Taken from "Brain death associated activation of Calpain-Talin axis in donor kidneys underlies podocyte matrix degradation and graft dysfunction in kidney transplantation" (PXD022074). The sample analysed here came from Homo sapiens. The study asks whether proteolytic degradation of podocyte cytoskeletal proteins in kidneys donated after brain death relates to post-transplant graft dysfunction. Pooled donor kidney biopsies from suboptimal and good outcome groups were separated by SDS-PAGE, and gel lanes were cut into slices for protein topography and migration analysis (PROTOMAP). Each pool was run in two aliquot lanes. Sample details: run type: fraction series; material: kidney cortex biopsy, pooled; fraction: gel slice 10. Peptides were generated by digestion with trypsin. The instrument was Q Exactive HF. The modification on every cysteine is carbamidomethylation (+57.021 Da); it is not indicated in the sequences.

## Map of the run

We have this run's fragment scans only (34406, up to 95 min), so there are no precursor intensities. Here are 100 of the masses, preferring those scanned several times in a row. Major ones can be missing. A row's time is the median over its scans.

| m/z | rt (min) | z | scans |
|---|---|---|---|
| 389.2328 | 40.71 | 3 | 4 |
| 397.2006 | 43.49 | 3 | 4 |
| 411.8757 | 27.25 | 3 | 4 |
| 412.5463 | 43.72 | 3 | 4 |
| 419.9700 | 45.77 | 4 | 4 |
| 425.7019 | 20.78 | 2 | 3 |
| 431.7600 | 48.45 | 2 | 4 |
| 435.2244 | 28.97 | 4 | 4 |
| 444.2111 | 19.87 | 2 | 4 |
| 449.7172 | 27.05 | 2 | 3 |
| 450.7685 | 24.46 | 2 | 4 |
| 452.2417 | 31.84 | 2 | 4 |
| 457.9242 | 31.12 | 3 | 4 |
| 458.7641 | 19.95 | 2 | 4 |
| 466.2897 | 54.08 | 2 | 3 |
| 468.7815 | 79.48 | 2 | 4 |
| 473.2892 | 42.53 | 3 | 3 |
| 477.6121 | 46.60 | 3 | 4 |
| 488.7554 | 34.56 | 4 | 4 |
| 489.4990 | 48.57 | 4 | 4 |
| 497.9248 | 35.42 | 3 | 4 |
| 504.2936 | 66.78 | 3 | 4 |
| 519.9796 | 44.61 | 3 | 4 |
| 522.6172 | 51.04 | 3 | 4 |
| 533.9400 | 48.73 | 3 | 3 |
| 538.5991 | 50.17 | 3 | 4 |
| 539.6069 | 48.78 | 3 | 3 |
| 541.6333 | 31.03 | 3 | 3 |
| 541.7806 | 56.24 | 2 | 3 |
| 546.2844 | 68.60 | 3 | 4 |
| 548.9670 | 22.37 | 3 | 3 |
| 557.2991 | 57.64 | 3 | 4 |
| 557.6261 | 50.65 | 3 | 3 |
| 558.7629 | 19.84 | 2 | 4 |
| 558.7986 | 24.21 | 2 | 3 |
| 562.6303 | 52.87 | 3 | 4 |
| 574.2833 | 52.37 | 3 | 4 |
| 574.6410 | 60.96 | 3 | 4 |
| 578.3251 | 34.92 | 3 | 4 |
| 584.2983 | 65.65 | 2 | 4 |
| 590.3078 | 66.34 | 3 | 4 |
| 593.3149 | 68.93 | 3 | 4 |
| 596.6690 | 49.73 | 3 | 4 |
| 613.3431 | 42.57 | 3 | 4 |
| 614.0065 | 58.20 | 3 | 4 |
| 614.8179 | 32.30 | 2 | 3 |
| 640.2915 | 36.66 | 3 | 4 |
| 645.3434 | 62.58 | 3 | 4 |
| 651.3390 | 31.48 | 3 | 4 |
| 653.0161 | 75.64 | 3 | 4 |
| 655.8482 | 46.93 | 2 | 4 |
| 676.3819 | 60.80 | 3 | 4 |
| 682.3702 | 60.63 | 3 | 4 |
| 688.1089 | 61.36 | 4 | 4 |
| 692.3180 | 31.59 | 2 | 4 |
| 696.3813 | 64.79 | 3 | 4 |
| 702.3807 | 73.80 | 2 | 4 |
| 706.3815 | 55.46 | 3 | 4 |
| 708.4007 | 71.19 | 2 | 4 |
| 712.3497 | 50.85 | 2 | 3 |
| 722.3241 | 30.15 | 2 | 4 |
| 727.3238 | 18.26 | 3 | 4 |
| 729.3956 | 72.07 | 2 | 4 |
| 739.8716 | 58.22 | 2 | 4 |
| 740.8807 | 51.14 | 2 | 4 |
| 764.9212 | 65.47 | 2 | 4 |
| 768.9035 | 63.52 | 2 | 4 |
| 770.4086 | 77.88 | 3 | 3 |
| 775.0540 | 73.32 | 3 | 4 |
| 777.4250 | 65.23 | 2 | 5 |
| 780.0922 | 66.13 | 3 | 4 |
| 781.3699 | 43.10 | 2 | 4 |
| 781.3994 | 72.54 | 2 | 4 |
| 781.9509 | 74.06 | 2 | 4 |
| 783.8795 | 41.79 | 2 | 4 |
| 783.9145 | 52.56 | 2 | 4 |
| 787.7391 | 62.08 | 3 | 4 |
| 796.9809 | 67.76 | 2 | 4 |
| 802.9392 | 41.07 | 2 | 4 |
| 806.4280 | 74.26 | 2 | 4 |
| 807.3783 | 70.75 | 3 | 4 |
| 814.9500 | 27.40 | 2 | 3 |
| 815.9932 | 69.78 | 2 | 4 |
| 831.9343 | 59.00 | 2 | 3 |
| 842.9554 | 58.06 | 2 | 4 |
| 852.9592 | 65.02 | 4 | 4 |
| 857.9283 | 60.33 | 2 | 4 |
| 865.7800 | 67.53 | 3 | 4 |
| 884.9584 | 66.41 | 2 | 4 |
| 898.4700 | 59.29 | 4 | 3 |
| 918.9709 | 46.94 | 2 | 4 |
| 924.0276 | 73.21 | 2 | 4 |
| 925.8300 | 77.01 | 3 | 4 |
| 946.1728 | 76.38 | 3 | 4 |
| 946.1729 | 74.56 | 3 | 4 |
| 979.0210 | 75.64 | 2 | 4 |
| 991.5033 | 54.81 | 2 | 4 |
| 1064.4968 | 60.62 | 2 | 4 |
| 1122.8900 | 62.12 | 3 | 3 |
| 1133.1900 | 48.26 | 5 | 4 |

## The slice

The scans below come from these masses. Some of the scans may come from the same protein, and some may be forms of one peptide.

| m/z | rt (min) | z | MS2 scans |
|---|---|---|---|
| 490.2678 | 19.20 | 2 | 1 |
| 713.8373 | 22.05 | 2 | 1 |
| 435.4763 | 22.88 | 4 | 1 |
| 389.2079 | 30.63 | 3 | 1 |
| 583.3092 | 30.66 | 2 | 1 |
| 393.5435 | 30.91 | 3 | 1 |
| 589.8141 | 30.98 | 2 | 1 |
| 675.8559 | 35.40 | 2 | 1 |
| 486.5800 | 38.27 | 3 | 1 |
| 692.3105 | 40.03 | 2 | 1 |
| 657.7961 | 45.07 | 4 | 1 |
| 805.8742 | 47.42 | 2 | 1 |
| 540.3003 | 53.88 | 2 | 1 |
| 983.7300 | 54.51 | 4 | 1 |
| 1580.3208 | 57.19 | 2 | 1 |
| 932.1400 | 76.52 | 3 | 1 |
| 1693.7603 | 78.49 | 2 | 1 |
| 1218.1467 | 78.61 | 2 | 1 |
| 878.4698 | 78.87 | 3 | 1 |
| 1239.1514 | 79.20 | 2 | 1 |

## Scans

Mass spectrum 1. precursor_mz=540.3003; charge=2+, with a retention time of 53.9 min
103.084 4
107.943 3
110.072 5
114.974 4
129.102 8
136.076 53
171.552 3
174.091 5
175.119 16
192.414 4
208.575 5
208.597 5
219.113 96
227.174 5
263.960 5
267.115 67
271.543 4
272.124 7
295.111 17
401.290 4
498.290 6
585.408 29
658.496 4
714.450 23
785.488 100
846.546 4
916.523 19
Peptide: YMAEALLLR
Certainty: firm
Source protein: Mitochondrial import receptor subunit TOM70 (TOMM70, O94826)
Ions assigned:
Y immonium 136.076
y1 175.119
int LL 227.174
a2 267.115
int AEA 272.124
b2 295.111
y3 401.290
y5 585.408
y6 714.450
y7 785.488
y8 916.523

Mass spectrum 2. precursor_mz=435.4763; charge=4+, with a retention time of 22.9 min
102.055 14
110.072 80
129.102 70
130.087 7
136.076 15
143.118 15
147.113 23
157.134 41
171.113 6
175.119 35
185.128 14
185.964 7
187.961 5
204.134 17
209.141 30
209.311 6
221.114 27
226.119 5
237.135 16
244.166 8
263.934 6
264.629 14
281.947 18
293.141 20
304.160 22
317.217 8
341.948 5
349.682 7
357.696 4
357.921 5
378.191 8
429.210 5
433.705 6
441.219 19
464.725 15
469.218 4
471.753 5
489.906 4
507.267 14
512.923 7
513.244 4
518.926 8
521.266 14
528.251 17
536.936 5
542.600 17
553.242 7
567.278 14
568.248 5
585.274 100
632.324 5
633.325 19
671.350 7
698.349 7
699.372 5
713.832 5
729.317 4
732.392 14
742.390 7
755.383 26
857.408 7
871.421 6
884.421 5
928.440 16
Peptide: no reliable match

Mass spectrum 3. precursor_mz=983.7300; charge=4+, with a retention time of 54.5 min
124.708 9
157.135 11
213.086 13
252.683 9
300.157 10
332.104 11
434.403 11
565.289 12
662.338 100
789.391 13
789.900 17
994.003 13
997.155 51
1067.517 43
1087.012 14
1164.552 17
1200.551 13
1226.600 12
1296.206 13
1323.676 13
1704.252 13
Peptide: ALDSEVDPDPEGDLGVRGPVFGEPSAPPHTSGVSLGESR isolated at M+2
Certainty: tentative
Source protein: Single Ig IL-1-related receptor (SIGIRR, Q6IA17), if the peptide is right
Ions assigned:
a2 157.135
int DP 213.086
b3 300.157
y11^2 565.289
y13^2 662.338
y16^2 789.900
y32^3 1067.517
y12 1226.600
y13 1323.676

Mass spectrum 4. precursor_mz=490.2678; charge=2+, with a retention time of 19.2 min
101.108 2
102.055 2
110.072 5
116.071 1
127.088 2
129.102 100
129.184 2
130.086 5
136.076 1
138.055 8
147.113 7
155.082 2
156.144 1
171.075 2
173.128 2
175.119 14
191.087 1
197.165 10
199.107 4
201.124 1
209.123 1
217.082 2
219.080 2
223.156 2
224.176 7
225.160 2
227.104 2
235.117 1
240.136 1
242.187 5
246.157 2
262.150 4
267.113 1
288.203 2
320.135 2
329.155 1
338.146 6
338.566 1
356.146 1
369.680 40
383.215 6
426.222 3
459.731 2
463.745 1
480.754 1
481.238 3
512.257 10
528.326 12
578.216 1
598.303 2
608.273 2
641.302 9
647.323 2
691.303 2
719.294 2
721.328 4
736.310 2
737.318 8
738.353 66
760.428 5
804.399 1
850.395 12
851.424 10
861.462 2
Peptide: KLPEEHAR
Certainty: firm
Source protein: Protein kinase C iota type (PRKCI, P41743) (or a close relative)
Ions assigned:
a1 101.108
E immonium 102.055
H immonium 110.072
y1 175.119
int PE-CO 199.107
b2-H2O 224.176
b2-NH3 225.160
int PE 227.104
b2 242.187
y2 246.157
int EHA-H2O 320.135
int EHA 338.146
int PEE 356.146
y6^2 369.680
y3 383.215
y7^2 426.222
y4 512.257
y5 641.302
y6-NH3 721.328
y6 738.353

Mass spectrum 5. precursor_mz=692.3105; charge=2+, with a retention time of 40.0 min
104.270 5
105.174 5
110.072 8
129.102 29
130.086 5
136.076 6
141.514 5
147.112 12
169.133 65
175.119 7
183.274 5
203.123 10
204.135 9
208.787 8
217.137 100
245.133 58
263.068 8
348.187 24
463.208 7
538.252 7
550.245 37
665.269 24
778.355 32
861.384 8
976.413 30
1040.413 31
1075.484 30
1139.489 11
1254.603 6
Peptide: IMVDM[Oxidation]LDSDGSGK
Certainty: firm
Source protein: Calpain-2 catalytic subunit (CAPN2, P17655)
Ions assigned:
y1-H2O 129.102
y1-NH3 130.086
y1 147.112
y2 204.135
a2 217.137
b2 245.133
int DM[Oxidation] 263.068
y4 348.187
y5 463.208
y6 550.245
y7 665.269
y8 778.355
y10-CH4SO 976.413
y10 1040.413
y11-CH4SO 1075.484
y11 1139.489

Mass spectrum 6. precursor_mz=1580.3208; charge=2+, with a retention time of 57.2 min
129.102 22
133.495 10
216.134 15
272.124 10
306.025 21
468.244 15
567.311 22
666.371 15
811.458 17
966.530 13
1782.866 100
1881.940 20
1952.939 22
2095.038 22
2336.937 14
Peptide: [Acetyl]-AASKPVEAAVVAAAVPSSGSGVGGGGTAGPGTGGLPR
Certainty: tentative
Source protein: Mitochondrial import receptor subunit TOM70 (TOMM70, O94826), if the peptide is right
Ions assigned:
int SK 216.134
b3 272.124
int PVEAA 468.244
int PVEAAV 567.311
y9 811.458
b10 966.530
y22 1782.866
y23 1881.940
y26 2095.038

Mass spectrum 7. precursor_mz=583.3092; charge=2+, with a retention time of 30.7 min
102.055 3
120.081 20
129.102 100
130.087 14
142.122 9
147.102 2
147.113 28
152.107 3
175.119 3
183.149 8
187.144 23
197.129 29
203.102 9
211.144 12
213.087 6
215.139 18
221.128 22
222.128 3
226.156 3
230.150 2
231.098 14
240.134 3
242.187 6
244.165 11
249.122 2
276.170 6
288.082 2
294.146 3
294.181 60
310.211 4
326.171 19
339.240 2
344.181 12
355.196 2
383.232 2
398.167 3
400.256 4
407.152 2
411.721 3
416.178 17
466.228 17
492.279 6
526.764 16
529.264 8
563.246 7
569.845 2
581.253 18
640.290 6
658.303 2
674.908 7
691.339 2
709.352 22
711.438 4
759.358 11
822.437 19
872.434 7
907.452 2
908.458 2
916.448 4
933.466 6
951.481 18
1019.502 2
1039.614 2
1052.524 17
Peptide: ITEIKDGDFK
Certainty: firm
Source protein: Decorin (DCN, P07585)
Ions assigned:
E immonium 102.055
F immonium 120.081
y1-H2O 129.102
y1-NH3 130.087
y1 147.113
a2 187.144
b2-H2O 197.129
int TE-CO 203.102
int TE-H2O 213.087
b2 215.139
int TE 231.098
int IK 242.187
y2-H2O 276.170
int DGD 288.082
y2 294.181
b3-H2O 326.171
b3 344.181
y7^2 411.721
int KDGD 416.178
y4 466.228
y9^2 526.764
y5-H2O 563.246
y5 581.253
y6-H2O 691.339
y6 709.352
y7 822.437
b8 872.434
y8-H2O 933.466
y8 951.481
b9 1019.502
y9 1052.524

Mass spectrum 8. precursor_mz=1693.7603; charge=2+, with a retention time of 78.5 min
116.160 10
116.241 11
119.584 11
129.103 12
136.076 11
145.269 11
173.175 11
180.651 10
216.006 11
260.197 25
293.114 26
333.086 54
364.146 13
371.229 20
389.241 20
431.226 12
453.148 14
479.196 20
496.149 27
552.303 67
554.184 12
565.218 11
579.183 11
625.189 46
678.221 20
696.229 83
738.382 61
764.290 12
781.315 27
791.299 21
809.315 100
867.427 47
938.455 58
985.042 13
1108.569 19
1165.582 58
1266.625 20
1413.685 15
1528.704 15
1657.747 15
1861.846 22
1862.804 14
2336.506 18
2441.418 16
Peptide: IN[Deamidated]GCYEALSGGATTEGFEDFTGGIAEWYELK
Certainty: good
Source protein: Calpain-2 catalytic subunit (CAPN2, P17655)
Ions assigned:
y1-H2O 129.103
Y immonium 136.076
y2 260.197
int YE 293.114
int N[Deamidated]GC 333.086
int YEA 364.146
y3-H2O 371.229
y3 389.241
int N[Deamidated]GCY 496.149
y4 552.303
y5 738.382
a7 781.315
b7-H2O 791.299
b7 809.315
y6 867.427
y7 938.455
y9 1108.569
y10 1165.582
y11 1266.625
y12 1413.685
y13 1528.704
y14 1657.747
y16 1861.846

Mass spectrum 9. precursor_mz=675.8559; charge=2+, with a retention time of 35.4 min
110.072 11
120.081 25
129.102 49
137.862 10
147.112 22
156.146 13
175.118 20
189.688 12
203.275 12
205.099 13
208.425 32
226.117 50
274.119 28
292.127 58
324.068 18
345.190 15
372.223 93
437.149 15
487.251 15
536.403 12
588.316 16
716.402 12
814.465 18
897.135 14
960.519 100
Peptide: FGSVPFTKNPEK
Certainty: firm
Source protein: Exocyst complex component 7 (EXOC7, Q9UPT5)
Ions assigned:
F immonium 120.081
y1-H2O 129.102
y1 147.112
b2 205.099
b3-H2O 274.119
b3 292.127
y4 487.251
int PFTKN 588.316
y6 716.402
y8 960.519

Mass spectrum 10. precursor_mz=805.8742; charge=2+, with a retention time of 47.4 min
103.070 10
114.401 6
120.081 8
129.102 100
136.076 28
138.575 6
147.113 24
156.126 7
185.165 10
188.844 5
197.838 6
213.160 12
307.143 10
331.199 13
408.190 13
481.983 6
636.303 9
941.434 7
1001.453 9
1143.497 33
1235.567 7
Peptide: [Gln->pyro-Glu]-QDIKSDGFSIETCK
Certainty: good
Source protein: Calpain-2 catalytic subunit (CAPN2, P17655)
Ions assigned:
F immonium 120.081
y1-H2O 129.102
y1 147.113
y2 307.143
y3 408.190
y11^2 636.303
y8 941.434
y10 1143.497

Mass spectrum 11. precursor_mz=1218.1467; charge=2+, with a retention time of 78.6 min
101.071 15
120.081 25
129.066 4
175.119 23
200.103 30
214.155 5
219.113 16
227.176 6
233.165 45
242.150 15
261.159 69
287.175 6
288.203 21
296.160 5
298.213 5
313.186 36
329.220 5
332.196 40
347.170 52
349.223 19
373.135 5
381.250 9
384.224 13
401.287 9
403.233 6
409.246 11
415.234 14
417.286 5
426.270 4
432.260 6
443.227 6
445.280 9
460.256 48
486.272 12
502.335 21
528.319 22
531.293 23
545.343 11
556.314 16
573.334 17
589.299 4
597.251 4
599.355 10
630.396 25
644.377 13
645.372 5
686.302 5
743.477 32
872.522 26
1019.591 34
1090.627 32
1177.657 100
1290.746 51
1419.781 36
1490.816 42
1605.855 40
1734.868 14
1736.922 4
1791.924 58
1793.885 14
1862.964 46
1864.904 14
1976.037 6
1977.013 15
Peptide: LFAQLAGEDAEISAFELQTILR
Certainty: firm
Source protein: Calpain-2 catalytic subunit (CAPN2, P17655)
Ions assigned:
Q immonium 101.071
F immonium 120.081
int AG 129.066
y1 175.119
int AQ 200.103
int QL-CO 214.155
int FA 219.113
int IL 227.176
a2 233.165
int QL 242.150
b2 261.159
y2 288.203
int AQL 313.186
b3 332.196
int FAQ 347.170
int AGED 373.135
int AQLA 384.224
y3 401.287
a4 432.260
b4-NH3 443.227
b4 460.256
y4 502.335
a5 545.343
b5-NH3 556.314
b5 573.334
y5 630.396
b6 644.377
y6 743.477
y7 872.522
y8 1019.591
y9 1090.627
y10 1177.657
y11 1290.746
y12 1419.781
y13 1490.816
y14 1605.855
y16 1791.924
y17 1862.964
y18 1976.037

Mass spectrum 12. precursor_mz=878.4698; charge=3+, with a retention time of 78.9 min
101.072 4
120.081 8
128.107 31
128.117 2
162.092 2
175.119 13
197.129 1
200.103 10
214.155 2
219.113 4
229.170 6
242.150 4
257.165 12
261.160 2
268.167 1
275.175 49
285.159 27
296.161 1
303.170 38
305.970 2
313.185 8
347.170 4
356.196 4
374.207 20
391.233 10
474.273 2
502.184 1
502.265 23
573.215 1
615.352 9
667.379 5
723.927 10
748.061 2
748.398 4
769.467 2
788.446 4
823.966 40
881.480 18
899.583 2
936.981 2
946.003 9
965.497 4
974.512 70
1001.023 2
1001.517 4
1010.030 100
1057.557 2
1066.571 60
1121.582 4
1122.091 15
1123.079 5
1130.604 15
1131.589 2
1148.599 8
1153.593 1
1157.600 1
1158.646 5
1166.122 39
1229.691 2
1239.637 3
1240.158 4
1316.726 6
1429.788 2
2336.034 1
Peptide: [Acetyl]-LFAQLAGEDAEISAFELQTILRR
Certainty: fair
Source protein: Calpain-2 catalytic subunit (CAPN2, P17655), if the peptide is right
Ions assigned:
Q immonium 101.072
F immonium 120.081
a1 128.107
y1 175.119
int AQ 200.103
int QL-CO 214.155
int FA 219.113
int QL 242.150
a2 275.175
b2-H2O 285.159
b2 303.170
int AQL 313.185
int FAQ 347.170
b3-H2O 356.196
b3 374.207
a4 474.273
b4 502.265
b5 615.352
y11^2 667.379
y12^2 723.927
y6-NH3 769.467
y13^2 788.446
y14^2 823.966
y15^2 881.480
y7 899.583
y16^2 946.003
y17-H2O^2 965.497
y17^2 974.512
y18-H2O^2 1001.023
y18-NH3^2 1001.517
y18^2 1010.030
y19-H2O^2 1057.557
y19^2 1066.571
y20-NH3^2 1122.091
y20^2 1130.604
y21-NH3^2 1157.600
y21^2 1166.122
y10-NH3 1229.691
y11-NH3 1316.726

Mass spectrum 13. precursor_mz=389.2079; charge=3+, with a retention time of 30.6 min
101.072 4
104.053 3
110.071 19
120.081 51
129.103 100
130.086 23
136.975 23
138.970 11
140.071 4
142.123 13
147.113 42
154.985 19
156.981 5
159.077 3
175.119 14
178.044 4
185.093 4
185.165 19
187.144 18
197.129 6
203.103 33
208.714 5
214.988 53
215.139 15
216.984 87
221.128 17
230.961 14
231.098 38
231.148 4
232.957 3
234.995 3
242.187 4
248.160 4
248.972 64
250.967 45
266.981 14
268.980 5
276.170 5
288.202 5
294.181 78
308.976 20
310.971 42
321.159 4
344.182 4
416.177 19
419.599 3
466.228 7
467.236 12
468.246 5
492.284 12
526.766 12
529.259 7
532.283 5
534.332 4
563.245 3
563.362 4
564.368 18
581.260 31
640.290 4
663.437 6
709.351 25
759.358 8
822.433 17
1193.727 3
The same neutral mass as scan 7, in a different charge state and at about the same time. The peaks in common include scan 7's b3, y1, y2, y4, y5, y6, y7 and y9^2.
Peptide: ITEIKDGDFK
Certainty: firm
Source protein: Decorin (DCN, P07585)
Ions assigned:
F immonium 120.081
y1-H2O 129.103
y1-NH3 130.086
y1 147.113
a2 187.144
b2-H2O 197.129
b2 215.139
y2-H2O 276.170
y2 294.181
b3 344.182
int KDGD 416.177
y4 466.228
y8-H2O^2 467.236
y9^2 526.766
y5-H2O 563.245
y5 581.260
y6 709.351
y7 822.433

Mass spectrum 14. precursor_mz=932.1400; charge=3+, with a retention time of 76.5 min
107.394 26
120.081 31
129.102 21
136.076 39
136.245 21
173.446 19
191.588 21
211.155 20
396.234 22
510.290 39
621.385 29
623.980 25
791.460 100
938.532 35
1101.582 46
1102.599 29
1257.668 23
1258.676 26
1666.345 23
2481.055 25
Peptide: N[Deamidated]GVNQGVAYKDIFEGVYFPAISLYK isolated at M+1
Certainty: tentative
Could also be: NGVN[Deamidated]QGVAYKDIFEGVYFPAISLYK isolated at M+1 (speculative)
Source protein: Set1/Ash2 histone methyltransferase complex subunit ASH2 (ASH2L, Q9UBL3), if the peptide is right
Ions assigned (best match):
F immonium 120.081
y1-H2O 129.102
Y immonium 136.076
y7^2 396.234
y4 510.290
y7 791.460
y8 938.532
y9 1101.582
y11 1257.668
y11+i 1258.676

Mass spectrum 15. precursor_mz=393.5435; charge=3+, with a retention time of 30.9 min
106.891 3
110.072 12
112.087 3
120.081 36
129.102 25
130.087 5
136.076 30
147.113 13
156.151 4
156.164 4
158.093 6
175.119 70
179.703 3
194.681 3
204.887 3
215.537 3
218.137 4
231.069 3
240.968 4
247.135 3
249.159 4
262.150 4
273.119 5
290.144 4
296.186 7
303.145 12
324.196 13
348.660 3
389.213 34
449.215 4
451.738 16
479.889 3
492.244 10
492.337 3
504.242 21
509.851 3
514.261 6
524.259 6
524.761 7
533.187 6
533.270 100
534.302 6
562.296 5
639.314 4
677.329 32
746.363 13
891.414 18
Peptide: IYREIDVDR
Certainty: firm
Source protein: Calpain-2 catalytic subunit (CAPN2, P17655)
Ions assigned:
R-NH3 immonium 112.087
Y immonium 136.076
y1-NH3 158.093
y1 175.119
a2 249.159
y2-NH3 273.119
y2 290.144
y3 389.213
int YRE 449.215
y7^2 451.738
y4 504.242
int REID 514.261
y8-H2O^2 524.259
y8-NH3^2 524.761
y8^2 533.270
a4 534.302
b4 562.296
y6 746.363

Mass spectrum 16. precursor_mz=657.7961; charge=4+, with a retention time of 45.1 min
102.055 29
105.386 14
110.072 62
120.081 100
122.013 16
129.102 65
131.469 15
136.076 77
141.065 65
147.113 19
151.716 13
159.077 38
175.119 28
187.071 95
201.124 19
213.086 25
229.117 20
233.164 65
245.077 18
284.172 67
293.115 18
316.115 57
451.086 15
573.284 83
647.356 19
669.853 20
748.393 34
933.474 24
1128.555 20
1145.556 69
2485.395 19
Peptide: ADEMYDKCIDLEPDNATTYVHK
Certainty: good
Source protein: Mitochondrial import receptor subunit TOM70 (TOMM70, O94826)
Ions assigned:
E immonium 102.055
H immonium 110.072
y1-H2O 129.102
Y immonium 136.076
y1 147.113
a2 159.077
b2 187.071
int ID-CO 201.124
int PD 213.086
int ID 229.117
int DE 245.077
y2 284.172
b3 316.115
y10^2 573.284
y5 647.356
y6 748.393
y8 933.474
y10 1145.556

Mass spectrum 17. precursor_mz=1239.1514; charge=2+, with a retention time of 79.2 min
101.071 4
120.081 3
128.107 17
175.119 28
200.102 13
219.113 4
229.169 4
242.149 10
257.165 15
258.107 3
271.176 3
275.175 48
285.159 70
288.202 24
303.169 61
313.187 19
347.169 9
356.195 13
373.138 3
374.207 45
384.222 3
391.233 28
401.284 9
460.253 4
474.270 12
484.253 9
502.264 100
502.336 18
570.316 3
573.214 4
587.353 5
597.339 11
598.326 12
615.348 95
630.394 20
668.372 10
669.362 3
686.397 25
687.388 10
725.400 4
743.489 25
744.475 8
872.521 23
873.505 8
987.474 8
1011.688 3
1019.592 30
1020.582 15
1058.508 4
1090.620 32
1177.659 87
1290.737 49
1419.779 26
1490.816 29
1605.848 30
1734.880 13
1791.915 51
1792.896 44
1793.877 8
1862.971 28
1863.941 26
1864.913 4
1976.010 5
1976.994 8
Relative to scan 11, the neutral mass is about 42.01 Da heavier. The peaks in common include scan 11's y10, y11, y12, y13, y14, y16, y17 and y18. Shifted by that mass: that scan's b2 to 303.169, b3 to 374.207, b4 to 502.264, b5 to 615.348, b6 to 686.397.
Peptide: [Acetyl]-LFAQLAGEDAEISAFELQTILR
Certainty: fair
Source protein: Calpain-2 catalytic subunit (CAPN2, P17655), if the peptide is right
Ions assigned:
Q immonium 101.071
F immonium 120.081
a1 128.107
y1 175.119
int AQ 200.102
int FA 219.113
int QL 242.149
int AGE 258.107
y2-NH3 271.176
a2 275.175
b2-H2O 285.159
y2 288.202
b2 303.169
int AQL 313.187
int FAQ 347.169
b3-H2O 356.195
b3 374.207
int AQLA 384.222
y3 401.284
int FAQL 460.253
a4 474.270
b4-H2O 484.253
b4 502.264
y4 502.336
a5 587.353
b5-H2O 597.339
b5-NH3 598.326
b5 615.348
y5 630.394
b6-H2O 668.372
b6-NH3 669.362
b6 686.397
b7-H2O 725.400
y6 743.489
y7 872.521
b9 987.474
y8 1019.592
b10 1058.508
y9 1090.620
y10 1177.659
y11 1290.737
y12 1419.779
y13 1490.816
y14 1605.848
y15 1734.880
y16 1791.915
y17 1862.971
y18 1976.010

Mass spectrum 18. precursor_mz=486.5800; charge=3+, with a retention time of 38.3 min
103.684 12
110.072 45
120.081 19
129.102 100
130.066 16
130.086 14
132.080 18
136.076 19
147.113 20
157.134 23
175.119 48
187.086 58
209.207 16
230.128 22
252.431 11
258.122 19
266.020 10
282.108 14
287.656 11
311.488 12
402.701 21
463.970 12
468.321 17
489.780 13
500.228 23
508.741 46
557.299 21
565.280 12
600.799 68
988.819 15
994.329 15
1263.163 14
Peptide: AWAIPDTEQRDR
Certainty: good
Source protein: Exocyst complex component 7 (EXOC7, Q9UPT5)
Ions assigned:
y1 175.119
a2 230.128
b2 258.122
y4^2 287.656
y6^2 402.701
y8-NH3^2 500.228
y8^2 508.741
y9^2 565.280
y10^2 600.799

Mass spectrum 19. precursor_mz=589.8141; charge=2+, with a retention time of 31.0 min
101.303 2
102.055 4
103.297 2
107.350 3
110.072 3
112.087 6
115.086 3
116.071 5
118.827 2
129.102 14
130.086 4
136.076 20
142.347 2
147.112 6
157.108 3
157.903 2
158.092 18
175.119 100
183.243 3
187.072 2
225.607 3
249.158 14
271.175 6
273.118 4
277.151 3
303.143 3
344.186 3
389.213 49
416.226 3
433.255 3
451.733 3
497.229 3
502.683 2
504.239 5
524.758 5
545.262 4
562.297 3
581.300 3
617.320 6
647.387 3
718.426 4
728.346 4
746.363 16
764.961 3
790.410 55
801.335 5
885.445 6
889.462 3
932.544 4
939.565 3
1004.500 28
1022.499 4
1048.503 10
Same neutral mass as scan 15, at another charge and at about the same time. The peaks in common include scan 15's b4, y1, y3, y4, y6 and y7^2.
Peptide: IYREIDVDR
Certainty: firm
Source protein: Calpain-2 catalytic subunit (CAPN2, P17655)
Ions assigned:
E immonium 102.055
R-NH3 immonium 112.087
Y immonium 136.076
y1-H2O 157.108
y1-NH3 158.092
y1 175.119
a2 249.158
y2-NH3 273.118
b2 277.151
y3 389.213
b3-NH3 416.226
b3 433.255
y7^2 451.733
y4 504.239
y8-NH3^2 524.758
b4-NH3 545.262
b4 562.297
p-NH3^2 581.300
y5 617.320
y6-H2O 728.346
y6 746.363
b6 790.410
y7-NH3 885.445
b7 889.462
b8 1004.500
y8-NH3 1048.503

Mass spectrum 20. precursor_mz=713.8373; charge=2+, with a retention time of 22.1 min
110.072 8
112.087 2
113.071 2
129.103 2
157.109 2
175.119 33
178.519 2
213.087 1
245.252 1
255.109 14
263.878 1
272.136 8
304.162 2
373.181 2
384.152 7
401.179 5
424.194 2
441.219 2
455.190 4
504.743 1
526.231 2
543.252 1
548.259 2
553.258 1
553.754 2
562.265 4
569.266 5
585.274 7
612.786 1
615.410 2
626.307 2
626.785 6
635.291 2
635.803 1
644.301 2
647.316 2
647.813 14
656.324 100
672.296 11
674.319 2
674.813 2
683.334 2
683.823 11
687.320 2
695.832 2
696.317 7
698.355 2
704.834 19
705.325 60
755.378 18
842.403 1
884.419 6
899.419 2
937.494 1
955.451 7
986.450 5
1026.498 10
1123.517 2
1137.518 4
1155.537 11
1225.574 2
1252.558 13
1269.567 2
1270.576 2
Peptide: no reliable match

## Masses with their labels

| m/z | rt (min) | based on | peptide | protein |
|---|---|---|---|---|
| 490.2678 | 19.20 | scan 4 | KLPEEHAR | PRKCI (or a close relative) |
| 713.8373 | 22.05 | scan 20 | unassigned | - |
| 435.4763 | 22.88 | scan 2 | unassigned | - |
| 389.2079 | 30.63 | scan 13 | ITEIKDGDFK | DCN |
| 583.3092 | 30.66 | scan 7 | ITEIKDGDFK | DCN |
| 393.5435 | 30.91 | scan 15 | IYREIDVDR | CAPN2 |
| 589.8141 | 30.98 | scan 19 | IYREIDVDR | CAPN2 |
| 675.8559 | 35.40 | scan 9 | FGSVPFTKNPEK | EXOC7 |
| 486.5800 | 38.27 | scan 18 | AWAIPDTEQRDR | EXOC7 |
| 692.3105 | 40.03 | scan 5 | IMVDM[Oxidation]LDSDGSGK | CAPN2 |
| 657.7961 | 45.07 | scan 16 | ADEMYDKCIDLEPDNATTYVHK | TOMM70 |
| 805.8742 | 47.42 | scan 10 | [Gln->pyro-Glu]-QDIKSDGFSIETCK | CAPN2 |
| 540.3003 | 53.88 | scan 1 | YMAEALLLR | TOMM70 |
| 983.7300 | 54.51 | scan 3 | ALDSEVDPDPEGDLGVRGPVFGEPSAPPHTSGVSLGESR isolated at M+2 (uncertain) | SIGIRR, if the peptide is right |
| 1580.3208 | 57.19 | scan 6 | [Acetyl]-AASKPVEAAVVAAAVPSSGSGVGGGGTAGPGTGGLPR (uncertain) | TOMM70, if the peptide is right |
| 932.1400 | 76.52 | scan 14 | N[Deamidated]GVNQGVAYKDIFEGVYFPAISLYK isolated at M+1 (only a guess) | ASH2L, if the peptide is right |
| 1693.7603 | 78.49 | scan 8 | IN[Deamidated]GCYEALSGGATTEGFEDFTGGIAEWYELK | CAPN2 |
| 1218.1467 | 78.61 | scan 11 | LFAQLAGEDAEISAFELQTILR | CAPN2 |
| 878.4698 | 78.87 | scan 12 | [Acetyl]-LFAQLAGEDAEISAFELQTILRR (uncertain) | CAPN2, if the peptide is right |
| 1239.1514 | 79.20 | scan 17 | [Acetyl]-LFAQLAGEDAEISAFELQTILR (uncertain) | CAPN2, if the peptide is right |

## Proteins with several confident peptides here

- Scans 1 and 16: 2 peptides of Mitochondrial import receptor subunit TOM70 (TOMM70, O94826). These scans cover residues 327-335 and 495-516 of its 608 residues. Scan 6 may belong here too.
- Scans 5, 8, 10, 11, 15 and 19: 5 peptides of Calpain-2 catalytic subunit (CAPN2, P17655). These scans cover residues 188-218, 537-558, 565-591 and 610-618 of its 700 residues. Scans 12 and 17 may belong here too.
- Scans 9 and 18: 2 peptides of Exocyst complex component 7 (EXOC7, Q9UPT5). These scans cover residues 672-683 and 703-714 of its 735 residues.